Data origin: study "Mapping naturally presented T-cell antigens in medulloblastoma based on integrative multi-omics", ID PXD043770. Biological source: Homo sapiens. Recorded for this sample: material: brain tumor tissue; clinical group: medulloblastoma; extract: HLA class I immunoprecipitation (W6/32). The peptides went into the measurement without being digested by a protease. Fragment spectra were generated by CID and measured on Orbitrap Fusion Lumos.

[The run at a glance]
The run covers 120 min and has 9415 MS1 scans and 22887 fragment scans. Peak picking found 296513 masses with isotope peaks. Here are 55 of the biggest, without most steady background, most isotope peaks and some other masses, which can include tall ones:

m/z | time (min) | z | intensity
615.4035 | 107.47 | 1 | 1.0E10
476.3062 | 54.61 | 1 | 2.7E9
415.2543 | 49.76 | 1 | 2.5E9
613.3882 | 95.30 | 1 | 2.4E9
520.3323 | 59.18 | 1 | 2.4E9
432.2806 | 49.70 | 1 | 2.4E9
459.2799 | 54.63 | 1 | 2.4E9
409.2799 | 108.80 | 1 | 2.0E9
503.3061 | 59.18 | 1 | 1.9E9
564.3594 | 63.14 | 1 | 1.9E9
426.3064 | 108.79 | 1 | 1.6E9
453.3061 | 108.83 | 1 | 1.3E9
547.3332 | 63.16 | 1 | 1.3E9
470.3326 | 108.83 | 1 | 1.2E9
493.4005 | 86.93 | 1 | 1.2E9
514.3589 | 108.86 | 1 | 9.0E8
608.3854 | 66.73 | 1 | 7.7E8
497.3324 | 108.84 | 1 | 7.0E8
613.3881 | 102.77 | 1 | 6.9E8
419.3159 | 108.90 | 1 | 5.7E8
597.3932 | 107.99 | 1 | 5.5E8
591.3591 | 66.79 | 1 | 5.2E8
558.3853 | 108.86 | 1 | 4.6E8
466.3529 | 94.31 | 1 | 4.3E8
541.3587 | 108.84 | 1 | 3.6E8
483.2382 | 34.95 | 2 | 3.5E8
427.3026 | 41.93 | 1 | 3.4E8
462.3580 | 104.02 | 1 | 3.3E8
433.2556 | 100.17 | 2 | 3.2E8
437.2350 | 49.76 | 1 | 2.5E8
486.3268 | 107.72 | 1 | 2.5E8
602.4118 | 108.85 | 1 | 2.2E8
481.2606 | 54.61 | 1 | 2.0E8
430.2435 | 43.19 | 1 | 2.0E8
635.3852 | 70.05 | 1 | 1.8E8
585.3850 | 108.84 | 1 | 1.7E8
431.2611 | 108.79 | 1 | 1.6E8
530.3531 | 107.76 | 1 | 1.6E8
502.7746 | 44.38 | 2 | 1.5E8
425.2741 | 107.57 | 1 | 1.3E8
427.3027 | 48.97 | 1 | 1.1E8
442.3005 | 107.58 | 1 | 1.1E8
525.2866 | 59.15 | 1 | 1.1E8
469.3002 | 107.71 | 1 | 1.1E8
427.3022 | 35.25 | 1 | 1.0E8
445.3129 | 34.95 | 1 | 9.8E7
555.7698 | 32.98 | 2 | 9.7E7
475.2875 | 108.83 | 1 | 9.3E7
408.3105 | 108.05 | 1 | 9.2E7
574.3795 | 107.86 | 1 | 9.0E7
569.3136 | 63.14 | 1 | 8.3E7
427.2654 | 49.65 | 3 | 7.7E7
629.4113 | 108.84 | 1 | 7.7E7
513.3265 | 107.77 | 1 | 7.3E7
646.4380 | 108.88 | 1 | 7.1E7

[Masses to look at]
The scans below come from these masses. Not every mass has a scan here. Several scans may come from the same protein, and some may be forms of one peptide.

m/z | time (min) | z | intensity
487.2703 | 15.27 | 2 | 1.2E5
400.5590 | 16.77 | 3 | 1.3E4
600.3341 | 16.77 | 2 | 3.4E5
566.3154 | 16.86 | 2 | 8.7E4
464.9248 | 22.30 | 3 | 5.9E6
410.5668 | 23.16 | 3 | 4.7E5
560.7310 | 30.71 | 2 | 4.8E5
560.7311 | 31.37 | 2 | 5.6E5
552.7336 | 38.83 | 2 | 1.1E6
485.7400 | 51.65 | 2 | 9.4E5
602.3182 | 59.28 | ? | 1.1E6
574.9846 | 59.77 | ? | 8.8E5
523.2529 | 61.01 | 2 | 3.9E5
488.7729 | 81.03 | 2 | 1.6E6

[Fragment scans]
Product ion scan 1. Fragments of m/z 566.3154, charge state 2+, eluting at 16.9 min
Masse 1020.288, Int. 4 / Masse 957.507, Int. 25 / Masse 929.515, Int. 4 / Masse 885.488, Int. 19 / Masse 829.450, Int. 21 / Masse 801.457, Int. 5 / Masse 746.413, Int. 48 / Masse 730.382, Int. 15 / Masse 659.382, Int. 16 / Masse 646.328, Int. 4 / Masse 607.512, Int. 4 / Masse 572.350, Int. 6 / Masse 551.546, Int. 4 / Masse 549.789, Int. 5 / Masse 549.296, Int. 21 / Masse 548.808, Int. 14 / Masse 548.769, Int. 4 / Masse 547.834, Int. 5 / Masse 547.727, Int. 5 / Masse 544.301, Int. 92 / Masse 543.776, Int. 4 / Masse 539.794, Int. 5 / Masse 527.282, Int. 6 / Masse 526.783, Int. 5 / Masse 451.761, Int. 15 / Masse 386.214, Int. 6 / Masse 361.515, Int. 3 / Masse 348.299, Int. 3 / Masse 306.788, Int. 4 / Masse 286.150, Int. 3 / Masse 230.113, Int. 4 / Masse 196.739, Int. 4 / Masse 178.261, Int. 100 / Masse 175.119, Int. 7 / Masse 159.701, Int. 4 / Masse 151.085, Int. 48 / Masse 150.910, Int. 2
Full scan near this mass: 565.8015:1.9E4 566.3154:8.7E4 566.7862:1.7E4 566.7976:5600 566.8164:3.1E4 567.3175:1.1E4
Labelled peaks:
* 746.413 = y7
* 957.507 = b9
* 829.450 = b8
* 885.488 = y8-NH3
* 659.382 = y6
* 451.761 = y8(2+)
* 730.382 = b7
* 175.119 = y1
* 386.214 = b3
* 572.350 = y5
* 801.457 = a8
* 929.515 = a9
* 230.113 = b2
* 286.150 = y2-NH3
Top hit: TQRSSGLVQR
Conf.: 99%

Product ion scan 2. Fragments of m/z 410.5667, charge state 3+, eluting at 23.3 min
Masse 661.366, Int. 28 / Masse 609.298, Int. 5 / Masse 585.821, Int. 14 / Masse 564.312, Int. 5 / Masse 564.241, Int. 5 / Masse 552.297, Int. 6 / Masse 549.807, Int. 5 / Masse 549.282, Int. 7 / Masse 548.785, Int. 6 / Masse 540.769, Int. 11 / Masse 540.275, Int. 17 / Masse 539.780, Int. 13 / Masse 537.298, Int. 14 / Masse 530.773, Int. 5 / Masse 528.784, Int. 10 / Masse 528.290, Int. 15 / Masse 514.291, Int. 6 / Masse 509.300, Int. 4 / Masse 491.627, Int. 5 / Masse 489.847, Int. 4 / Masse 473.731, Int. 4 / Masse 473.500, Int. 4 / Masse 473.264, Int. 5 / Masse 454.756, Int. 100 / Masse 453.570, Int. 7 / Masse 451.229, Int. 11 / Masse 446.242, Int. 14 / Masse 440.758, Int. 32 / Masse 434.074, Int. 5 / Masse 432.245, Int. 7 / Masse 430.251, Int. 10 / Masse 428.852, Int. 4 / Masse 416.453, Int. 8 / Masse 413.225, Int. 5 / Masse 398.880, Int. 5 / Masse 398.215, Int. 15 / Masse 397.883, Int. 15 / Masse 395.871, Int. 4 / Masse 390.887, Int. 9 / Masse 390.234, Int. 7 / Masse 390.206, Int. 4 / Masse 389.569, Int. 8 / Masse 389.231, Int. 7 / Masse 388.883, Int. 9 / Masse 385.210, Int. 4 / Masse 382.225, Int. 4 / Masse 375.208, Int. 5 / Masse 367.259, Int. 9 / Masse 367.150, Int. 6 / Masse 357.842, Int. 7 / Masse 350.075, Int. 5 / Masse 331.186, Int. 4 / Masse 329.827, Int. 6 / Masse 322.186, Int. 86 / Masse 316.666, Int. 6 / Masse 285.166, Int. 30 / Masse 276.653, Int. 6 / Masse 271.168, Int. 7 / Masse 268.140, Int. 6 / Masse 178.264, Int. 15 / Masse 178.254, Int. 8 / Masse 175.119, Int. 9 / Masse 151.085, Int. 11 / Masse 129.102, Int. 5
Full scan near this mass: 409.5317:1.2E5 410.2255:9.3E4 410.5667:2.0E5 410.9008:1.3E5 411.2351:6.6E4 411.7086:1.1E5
Labelled peaks:
* 454.756 = b7(2+)
* 322.186 = y2
* 285.166 = b2
* 661.366 = y5
* 528.290 = b8(2+)
* 537.298 = y8(2+)
* 446.242 = b7-NH3(2+)
* 451.229 = y3
* 528.784 = y8-NH3(2+)
* 175.119 = y1
* 390.234 = b6(2+)
* 268.140 = b2-NH3
* 552.297 = b4-NH3
* 276.653 = b4-NH3(2+)
* 413.225 = b3
* 564.312 = y4
* 473.264 = y7(2+)
* 331.186 = y5(2+)
Top hit: RQQRPLEFR
Conf.: 99%

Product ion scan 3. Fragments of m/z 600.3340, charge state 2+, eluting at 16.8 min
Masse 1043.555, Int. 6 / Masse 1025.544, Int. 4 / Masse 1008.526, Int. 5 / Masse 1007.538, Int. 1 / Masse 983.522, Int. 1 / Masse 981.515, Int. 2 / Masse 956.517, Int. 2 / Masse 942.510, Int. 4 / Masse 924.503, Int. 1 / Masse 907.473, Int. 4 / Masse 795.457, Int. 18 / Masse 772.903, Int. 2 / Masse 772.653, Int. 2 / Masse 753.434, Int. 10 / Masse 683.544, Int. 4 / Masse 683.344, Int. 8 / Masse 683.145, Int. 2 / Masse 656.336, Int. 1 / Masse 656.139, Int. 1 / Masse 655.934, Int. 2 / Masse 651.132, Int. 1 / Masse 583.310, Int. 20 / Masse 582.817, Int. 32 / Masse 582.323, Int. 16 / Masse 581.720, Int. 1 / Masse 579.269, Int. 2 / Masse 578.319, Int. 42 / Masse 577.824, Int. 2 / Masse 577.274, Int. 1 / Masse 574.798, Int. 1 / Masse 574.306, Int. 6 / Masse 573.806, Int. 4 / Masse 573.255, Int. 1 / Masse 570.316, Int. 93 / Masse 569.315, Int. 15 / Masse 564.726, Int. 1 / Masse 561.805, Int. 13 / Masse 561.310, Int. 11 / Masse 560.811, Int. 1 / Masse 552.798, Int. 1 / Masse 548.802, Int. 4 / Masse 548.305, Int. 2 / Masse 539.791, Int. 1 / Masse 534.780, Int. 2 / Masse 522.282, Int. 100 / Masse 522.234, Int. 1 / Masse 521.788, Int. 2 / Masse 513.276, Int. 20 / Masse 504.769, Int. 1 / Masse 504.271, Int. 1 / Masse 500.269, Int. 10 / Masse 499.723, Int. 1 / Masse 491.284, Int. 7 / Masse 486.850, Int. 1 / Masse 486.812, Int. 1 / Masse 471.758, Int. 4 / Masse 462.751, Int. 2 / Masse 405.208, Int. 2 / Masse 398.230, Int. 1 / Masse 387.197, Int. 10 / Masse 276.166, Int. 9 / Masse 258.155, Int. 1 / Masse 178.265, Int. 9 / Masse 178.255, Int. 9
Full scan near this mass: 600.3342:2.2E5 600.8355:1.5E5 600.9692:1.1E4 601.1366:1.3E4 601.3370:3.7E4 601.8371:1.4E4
Labelled peaks:
* 522.282 = y10(2+)
* 513.276 = b10(2+)
* 795.457 = b8
* 561.310 = y4
* 387.197 = y3-H2O
* 276.166 = y2
* 1043.555 = y10
* 1008.526 = b10-NH3
* 1025.544 = b10
* 907.473 = b9-NH3
* 956.517 = y9
* 405.208 = y3
* 462.751 = b9(2+)
* 504.769 = b10-NH3(2+)
* 398.230 = b8(2+)
* 1007.538 = b10-H2O
* 924.503 = b9
* 258.155 = y2-H2O
* 504.271 = b10-H2O(2+)
Top hit: RSAPGGIRETR
Conf.: 99%

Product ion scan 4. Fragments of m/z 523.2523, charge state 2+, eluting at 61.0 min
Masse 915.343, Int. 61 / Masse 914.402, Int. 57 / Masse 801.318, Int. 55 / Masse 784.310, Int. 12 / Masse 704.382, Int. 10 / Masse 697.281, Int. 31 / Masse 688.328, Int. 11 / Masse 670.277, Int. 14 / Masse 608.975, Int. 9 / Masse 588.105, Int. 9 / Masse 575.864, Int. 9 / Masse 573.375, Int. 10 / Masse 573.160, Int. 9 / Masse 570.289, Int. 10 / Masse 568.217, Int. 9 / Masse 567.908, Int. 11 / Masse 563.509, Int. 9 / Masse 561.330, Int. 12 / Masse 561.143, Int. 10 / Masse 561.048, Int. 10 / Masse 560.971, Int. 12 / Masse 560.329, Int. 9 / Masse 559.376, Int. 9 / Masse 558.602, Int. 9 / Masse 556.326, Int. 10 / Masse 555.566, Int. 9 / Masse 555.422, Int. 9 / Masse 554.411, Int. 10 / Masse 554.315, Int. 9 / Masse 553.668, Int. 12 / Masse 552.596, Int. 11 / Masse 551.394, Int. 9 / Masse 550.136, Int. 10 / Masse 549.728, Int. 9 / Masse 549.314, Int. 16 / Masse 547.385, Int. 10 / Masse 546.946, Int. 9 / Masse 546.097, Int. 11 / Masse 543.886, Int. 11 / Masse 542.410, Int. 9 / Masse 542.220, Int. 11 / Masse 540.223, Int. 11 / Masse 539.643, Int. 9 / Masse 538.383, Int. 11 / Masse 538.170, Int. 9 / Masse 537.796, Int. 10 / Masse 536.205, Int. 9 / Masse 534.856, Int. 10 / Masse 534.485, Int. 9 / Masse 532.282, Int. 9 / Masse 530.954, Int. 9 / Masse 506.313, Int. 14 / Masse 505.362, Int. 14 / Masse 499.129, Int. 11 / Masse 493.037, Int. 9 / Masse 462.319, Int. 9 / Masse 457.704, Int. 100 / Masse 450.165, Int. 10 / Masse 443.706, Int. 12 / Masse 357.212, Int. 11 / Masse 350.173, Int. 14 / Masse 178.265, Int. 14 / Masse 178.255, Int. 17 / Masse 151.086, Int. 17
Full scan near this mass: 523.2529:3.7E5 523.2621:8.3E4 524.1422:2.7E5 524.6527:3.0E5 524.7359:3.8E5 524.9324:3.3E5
Labelled peaks:
* 914.402 = b8
* 801.318 = b7
* 670.277 = b6
* 542.220 = b5
Top hit: DPNNTQMIL
Conf.: 90%

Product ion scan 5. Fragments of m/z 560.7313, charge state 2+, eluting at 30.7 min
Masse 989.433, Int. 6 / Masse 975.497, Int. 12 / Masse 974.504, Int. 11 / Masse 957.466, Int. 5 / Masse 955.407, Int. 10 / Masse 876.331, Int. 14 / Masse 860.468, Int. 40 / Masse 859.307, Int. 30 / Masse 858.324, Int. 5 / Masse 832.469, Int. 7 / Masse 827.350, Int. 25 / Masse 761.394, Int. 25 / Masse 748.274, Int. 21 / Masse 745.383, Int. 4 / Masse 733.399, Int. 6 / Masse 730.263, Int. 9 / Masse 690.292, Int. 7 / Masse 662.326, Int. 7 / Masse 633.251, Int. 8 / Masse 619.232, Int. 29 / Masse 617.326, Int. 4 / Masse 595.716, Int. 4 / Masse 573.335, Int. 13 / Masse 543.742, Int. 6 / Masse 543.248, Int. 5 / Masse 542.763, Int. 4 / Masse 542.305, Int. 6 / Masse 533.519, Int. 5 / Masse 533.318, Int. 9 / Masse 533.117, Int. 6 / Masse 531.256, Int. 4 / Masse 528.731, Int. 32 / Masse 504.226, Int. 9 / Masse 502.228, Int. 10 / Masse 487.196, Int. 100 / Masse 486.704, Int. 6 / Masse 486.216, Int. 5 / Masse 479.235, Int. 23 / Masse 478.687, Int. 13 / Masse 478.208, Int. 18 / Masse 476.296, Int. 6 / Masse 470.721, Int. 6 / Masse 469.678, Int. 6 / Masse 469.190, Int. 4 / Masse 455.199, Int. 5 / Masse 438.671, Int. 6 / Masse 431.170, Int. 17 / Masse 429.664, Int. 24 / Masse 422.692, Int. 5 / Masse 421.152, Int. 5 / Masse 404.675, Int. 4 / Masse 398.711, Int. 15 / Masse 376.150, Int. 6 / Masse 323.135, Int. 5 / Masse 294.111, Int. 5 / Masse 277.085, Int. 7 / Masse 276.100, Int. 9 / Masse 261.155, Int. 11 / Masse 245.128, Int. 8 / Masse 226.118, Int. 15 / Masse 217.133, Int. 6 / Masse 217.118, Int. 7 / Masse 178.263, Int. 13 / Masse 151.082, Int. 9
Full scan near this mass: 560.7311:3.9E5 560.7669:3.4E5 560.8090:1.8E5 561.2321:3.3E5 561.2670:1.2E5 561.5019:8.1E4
Labelled peaks:
* 487.196 = y8(2+)
* 528.731 = prec-CH4SO(2+)
* 859.307 = y7-NH3
* 619.232 = y5
* 827.350 = b7
* 429.664 = y7-H2O(2+)
* 748.274 = y6
* 478.208 = b8(2+)
* 431.170 = y3
* 226.118 = internal PQ
* 876.331 = y7
* 478.687 = y8-NH3(2+)
* 502.228 = b4
* 955.407 = b8
* 730.263 = y6-H2O
* 276.100 = y2-H2O
* 245.128 = b2
* 277.085 = y2-NH3
* 690.292 = b6
* 217.133 = a2
* 438.671 = y7(2+)
* 294.111 = y2
* 858.324 = y7-H2O
* 455.199 = y8-CH4SO(2+)
Top hit: FPQEGMHQM(ox)
Conf.: 99%
Likely interfering peptide: YPDQENNKL (2+, m/z 560.77): b3 376.150, y5 617.326, b5 633.251, y6 745.383, y8 957.466, b8 989.433

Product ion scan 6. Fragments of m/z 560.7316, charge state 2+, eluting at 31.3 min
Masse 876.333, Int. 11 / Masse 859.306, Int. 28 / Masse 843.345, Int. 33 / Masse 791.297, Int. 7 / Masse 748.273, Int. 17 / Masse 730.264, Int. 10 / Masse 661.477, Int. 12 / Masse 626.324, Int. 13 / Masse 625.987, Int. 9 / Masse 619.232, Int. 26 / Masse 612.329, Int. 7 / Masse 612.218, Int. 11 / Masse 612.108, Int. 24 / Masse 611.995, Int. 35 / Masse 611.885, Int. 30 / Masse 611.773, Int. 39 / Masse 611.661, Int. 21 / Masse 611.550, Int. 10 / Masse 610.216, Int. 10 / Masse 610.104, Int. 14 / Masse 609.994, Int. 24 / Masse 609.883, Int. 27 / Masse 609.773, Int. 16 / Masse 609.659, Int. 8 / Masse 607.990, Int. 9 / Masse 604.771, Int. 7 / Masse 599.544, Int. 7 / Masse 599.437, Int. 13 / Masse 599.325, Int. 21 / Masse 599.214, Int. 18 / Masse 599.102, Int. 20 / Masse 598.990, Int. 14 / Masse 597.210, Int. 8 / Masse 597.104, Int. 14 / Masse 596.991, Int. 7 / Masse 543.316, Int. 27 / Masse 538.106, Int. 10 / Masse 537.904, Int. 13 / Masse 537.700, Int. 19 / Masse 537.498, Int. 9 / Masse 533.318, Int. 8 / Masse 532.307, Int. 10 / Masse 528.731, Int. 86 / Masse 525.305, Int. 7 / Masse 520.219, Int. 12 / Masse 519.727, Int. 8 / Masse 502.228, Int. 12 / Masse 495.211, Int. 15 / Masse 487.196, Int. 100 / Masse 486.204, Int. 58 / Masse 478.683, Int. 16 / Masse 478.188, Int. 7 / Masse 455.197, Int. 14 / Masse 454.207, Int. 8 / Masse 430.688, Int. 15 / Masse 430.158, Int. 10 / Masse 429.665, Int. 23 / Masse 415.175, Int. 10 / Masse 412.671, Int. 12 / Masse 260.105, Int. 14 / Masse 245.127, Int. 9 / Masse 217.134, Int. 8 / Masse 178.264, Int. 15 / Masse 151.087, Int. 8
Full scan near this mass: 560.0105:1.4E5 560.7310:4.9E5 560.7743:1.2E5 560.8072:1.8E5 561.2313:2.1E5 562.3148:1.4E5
The same precursor as scan 5. A modification may sit on another residue here, which would move the fragments between the two sites. Shared peaks include that scan's b2, b4, y5, y6, y7 and y8(2+).
Labelled peaks:
* 487.196 = y8(2+)
* 528.731 = prec-CH4SO(2+)
* 486.204 = b8(2+)
* 843.345 = b7
* 859.306 = y7-NH3
* 619.232 = y5
* 429.665 = y7-H2O(2+)
* 748.273 = y6
* 478.683 = y8-NH3(2+)
* 260.105 = y2-H2O
* 455.197 = y8-CH4SO(2+)
* 502.228 = b4
* 876.333 = y7
* 415.175 = y3
* 730.264 = y6-H2O
* 430.158 = y7-NH3(2+)
* 245.127 = b2
* 217.134 = a2
* 478.188 = y8-H2O(2+)
Top hit: FPQEGM(ox)HQM
Conf.: 99%

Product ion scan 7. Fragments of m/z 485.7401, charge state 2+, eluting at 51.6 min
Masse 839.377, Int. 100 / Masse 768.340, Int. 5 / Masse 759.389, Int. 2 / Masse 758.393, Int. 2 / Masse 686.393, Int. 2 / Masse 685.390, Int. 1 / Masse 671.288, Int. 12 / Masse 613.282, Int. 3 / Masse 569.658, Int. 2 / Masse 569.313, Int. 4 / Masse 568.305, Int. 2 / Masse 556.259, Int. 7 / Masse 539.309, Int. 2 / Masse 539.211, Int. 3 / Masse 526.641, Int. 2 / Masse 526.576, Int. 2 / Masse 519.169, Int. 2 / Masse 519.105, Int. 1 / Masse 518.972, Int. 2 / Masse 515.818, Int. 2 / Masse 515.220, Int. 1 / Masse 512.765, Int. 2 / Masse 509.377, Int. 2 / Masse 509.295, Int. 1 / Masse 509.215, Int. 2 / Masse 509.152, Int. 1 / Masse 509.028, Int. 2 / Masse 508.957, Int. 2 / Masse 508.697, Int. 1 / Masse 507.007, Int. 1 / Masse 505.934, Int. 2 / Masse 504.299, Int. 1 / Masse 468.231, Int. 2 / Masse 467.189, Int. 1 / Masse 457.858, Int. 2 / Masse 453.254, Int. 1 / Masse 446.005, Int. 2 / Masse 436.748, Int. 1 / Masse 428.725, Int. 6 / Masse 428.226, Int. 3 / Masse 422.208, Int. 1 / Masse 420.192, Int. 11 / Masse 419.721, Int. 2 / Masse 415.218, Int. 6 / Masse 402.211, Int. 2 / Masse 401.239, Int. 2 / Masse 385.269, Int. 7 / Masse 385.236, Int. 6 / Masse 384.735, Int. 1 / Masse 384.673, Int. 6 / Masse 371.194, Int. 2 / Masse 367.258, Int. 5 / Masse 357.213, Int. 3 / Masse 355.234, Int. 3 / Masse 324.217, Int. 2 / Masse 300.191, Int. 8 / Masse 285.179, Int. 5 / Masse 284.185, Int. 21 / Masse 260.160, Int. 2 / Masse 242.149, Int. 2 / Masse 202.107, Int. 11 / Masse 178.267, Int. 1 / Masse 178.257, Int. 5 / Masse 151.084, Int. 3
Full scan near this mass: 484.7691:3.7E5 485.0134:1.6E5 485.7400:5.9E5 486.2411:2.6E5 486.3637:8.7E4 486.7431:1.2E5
Labelled peaks:
* 839.377 = b8
* 671.288 = b6
* 300.191 = y3
* 556.259 = b5
* 415.218 = y4
* 768.340 = b7
Top hit: LPSEEDPAL
Conf.: 98%

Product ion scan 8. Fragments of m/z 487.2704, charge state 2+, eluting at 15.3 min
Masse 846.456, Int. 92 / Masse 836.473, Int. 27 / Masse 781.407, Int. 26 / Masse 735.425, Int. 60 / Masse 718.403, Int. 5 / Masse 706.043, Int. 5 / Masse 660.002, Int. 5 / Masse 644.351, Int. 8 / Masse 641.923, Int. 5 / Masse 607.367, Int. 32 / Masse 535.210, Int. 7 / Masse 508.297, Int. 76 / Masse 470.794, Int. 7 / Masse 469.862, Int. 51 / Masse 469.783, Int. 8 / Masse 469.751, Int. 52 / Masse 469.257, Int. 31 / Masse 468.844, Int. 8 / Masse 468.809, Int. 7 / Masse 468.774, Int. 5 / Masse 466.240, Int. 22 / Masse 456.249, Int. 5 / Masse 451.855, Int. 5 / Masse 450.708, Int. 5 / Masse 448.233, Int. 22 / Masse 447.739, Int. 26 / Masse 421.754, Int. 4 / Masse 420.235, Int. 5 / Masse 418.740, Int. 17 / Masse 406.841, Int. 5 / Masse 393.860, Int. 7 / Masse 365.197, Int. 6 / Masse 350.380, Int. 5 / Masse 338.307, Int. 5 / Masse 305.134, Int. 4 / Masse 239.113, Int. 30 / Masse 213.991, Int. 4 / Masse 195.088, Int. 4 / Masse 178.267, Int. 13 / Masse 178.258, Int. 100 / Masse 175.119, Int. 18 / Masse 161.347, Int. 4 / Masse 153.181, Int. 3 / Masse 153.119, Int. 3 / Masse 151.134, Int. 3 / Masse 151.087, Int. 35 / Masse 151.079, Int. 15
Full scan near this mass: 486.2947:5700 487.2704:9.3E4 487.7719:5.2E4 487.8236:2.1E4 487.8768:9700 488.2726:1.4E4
Labelled peaks:
* 508.297 = y4
* 735.425 = y6
* 607.367 = y5
* 239.113 = b2
* 836.473 = y7
* 781.407 = b7-H2O
* 466.240 = b4
* 448.233 = b4-H2O
* 175.119 = y1
* 418.740 = y7(2+)
* 644.351 = b6-H2O
* 718.403 = y6-NH3
Top hit: HTQVPVHR
Conf.: 99%

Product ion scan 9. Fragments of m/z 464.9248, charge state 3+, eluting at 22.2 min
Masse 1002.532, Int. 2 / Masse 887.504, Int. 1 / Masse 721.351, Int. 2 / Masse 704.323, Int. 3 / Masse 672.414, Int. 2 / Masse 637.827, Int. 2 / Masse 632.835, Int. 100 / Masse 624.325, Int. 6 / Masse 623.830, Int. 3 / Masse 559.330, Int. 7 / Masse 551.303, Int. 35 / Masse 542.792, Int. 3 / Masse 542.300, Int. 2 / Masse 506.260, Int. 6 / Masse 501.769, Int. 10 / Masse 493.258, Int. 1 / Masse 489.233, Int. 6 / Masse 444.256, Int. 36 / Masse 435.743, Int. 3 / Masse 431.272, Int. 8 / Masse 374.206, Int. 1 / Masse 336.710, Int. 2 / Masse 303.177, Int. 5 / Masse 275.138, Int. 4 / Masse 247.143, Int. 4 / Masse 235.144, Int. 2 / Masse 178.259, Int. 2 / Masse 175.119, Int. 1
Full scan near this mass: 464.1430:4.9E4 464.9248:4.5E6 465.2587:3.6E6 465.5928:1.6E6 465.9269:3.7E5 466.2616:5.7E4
Labelled peaks:
* 632.835 = y10(2+)
* 444.256 = y7(2+)
* 551.303 = y9(2+)
* 501.769 = y8(2+)
* 431.272 = y3
* 559.330 = y4
* 506.260 = b4
* 624.325 = y10-NH3(2+)
* 489.233 = b4-NH3
* 303.177 = y2
* 275.138 = b2-NH3
* 704.323 = b6-NH3
* 623.830 = y10-H2O(2+)
* 542.792 = y9-NH3(2+)
* 435.743 = y7-NH3(2+)
* 542.300 = y4-NH3
* 721.351 = b6
* 672.414 = y5
* 1002.532 = y8
* 336.710 = y5(2+)
* 175.119 = y1
* 493.258 = y8-NH3(2+)
* 374.206 = b3-NH3
* 887.504 = y7
Top hit: KYVDTNLQKQR
Conf.: 99%

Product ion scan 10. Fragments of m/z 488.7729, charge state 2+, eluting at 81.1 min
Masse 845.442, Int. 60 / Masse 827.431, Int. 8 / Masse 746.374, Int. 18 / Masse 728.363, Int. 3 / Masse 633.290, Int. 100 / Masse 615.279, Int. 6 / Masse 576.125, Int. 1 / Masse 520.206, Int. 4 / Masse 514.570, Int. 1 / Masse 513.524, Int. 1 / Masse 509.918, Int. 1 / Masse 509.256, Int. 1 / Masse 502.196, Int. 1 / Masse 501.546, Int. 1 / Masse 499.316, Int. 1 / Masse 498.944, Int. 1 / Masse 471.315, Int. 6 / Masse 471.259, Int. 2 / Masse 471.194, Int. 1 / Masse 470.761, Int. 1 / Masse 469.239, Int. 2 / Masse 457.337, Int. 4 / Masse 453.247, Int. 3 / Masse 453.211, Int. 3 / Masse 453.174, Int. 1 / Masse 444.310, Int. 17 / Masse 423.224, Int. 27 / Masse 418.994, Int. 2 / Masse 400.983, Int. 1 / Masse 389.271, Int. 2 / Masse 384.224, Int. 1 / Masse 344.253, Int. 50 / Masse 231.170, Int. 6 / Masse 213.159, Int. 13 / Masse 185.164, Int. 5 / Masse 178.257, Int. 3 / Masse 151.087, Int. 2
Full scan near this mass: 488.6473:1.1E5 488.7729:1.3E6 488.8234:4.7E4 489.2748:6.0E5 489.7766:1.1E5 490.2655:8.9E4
Labelled peaks:
* 633.290 = b5
* 845.442 = b7
* 344.253 = y3
* 423.224 = b7(2+)
* 746.374 = b6
* 213.159 = y2-H2O
* 827.431 = b7-H2O
* 231.170 = y2
* 615.279 = b5-H2O
* 520.206 = b4
* 457.337 = y4
* 728.363 = b6-H2O
* 502.196 = b4-H2O
Top hit: EM(ox)KDIIVL
Conf.: 65%
Lower-ranked matches: TASEMILVL, 25%
Another sequence also explains some of the peaks.

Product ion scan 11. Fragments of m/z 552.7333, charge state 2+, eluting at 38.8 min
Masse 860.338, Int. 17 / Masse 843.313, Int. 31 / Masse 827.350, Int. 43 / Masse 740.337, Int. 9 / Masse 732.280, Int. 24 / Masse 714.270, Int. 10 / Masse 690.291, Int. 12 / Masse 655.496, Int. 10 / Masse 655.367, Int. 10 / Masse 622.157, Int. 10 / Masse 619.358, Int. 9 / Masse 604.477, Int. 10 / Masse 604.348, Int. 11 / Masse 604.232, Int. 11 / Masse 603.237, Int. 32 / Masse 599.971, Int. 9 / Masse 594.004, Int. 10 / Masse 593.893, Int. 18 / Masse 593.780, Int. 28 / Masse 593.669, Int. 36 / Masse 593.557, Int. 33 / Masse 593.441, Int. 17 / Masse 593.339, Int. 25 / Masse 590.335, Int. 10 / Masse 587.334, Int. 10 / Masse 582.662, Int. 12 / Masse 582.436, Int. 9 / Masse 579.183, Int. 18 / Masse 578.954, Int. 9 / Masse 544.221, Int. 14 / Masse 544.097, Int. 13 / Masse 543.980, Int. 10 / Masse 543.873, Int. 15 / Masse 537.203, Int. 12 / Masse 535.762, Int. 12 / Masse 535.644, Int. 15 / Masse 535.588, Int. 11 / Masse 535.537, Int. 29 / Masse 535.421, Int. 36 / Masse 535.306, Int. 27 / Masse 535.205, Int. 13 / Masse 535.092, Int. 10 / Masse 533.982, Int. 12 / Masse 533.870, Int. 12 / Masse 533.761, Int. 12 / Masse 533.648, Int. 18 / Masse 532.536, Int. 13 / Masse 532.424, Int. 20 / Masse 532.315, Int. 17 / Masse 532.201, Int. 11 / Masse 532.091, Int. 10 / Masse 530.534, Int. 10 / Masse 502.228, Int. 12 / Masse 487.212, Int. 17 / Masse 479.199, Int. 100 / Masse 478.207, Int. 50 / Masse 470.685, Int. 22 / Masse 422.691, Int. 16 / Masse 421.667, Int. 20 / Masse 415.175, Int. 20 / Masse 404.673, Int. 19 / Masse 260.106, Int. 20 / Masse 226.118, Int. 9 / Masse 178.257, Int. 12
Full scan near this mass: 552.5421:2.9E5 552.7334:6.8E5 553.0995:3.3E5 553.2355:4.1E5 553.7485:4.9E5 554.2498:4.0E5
Compared with scan 5, this peptide measures about 16.00 Da lighter. Recurring here: scan 5's b4, b6, b7 and b8(2+). Moved by the same mass, divided by the ion's charge: that scan's y3 to 415.175, y5 to 603.237, y6 to 732.280, y7 to 860.338, y8(2+) to 479.199.
Labelled peaks:
* 479.199 = y8(2+)
* 478.207 = b8(2+)
* 827.350 = b7
* 603.237 = y5
* 843.313 = y7-NH3
* 732.280 = y6
* 470.685 = y8-NH3(2+)
* 260.106 = y2-H2O
* 415.175 = y3
* 421.667 = y7-H2O(2+)
* 860.338 = y7
* 544.221 = prec-NH3(2+)
* 502.228 = b4
* 690.291 = b6
* 714.270 = y6-H2O
Top hit: FPQEGMHQM
Conf.: 99%

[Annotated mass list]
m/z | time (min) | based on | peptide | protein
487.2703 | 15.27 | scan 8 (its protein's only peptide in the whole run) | HTQVPVHR | SNX18 (rests on one peptide)
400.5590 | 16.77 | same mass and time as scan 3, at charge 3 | RSAPGGIRETR | MLF2
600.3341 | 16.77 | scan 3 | RSAPGGIRETR | MLF2
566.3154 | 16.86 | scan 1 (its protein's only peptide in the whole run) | TQRSSGLVQR | GOLPH3 (rests on one peptide)
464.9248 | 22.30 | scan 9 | KYVDTNLQKQR | MORF4L1
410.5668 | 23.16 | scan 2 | RQQRPLEFR | MLF2
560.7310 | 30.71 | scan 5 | FPQEGMHQM(ox) | SMARCA2
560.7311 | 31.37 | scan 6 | FPQEGM(ox)HQM | SMARCA2
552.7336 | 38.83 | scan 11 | FPQEGMHQM | SMARCA2
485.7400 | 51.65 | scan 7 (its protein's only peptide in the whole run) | LPSEEDPAL | FRMD4B (rests on one peptide)
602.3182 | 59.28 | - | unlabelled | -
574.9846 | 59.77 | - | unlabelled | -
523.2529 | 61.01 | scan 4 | DPNNTQMIL | RALGAPB
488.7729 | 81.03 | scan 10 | EM(ox)KDIIVL (uncertain) | -

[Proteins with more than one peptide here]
- Scans 2 and 3: 2 peptides of Myeloid leukemia factor 2 (MLF2, Q15773). These scans cover residues 128-138 and 204-212 of its 248 residues.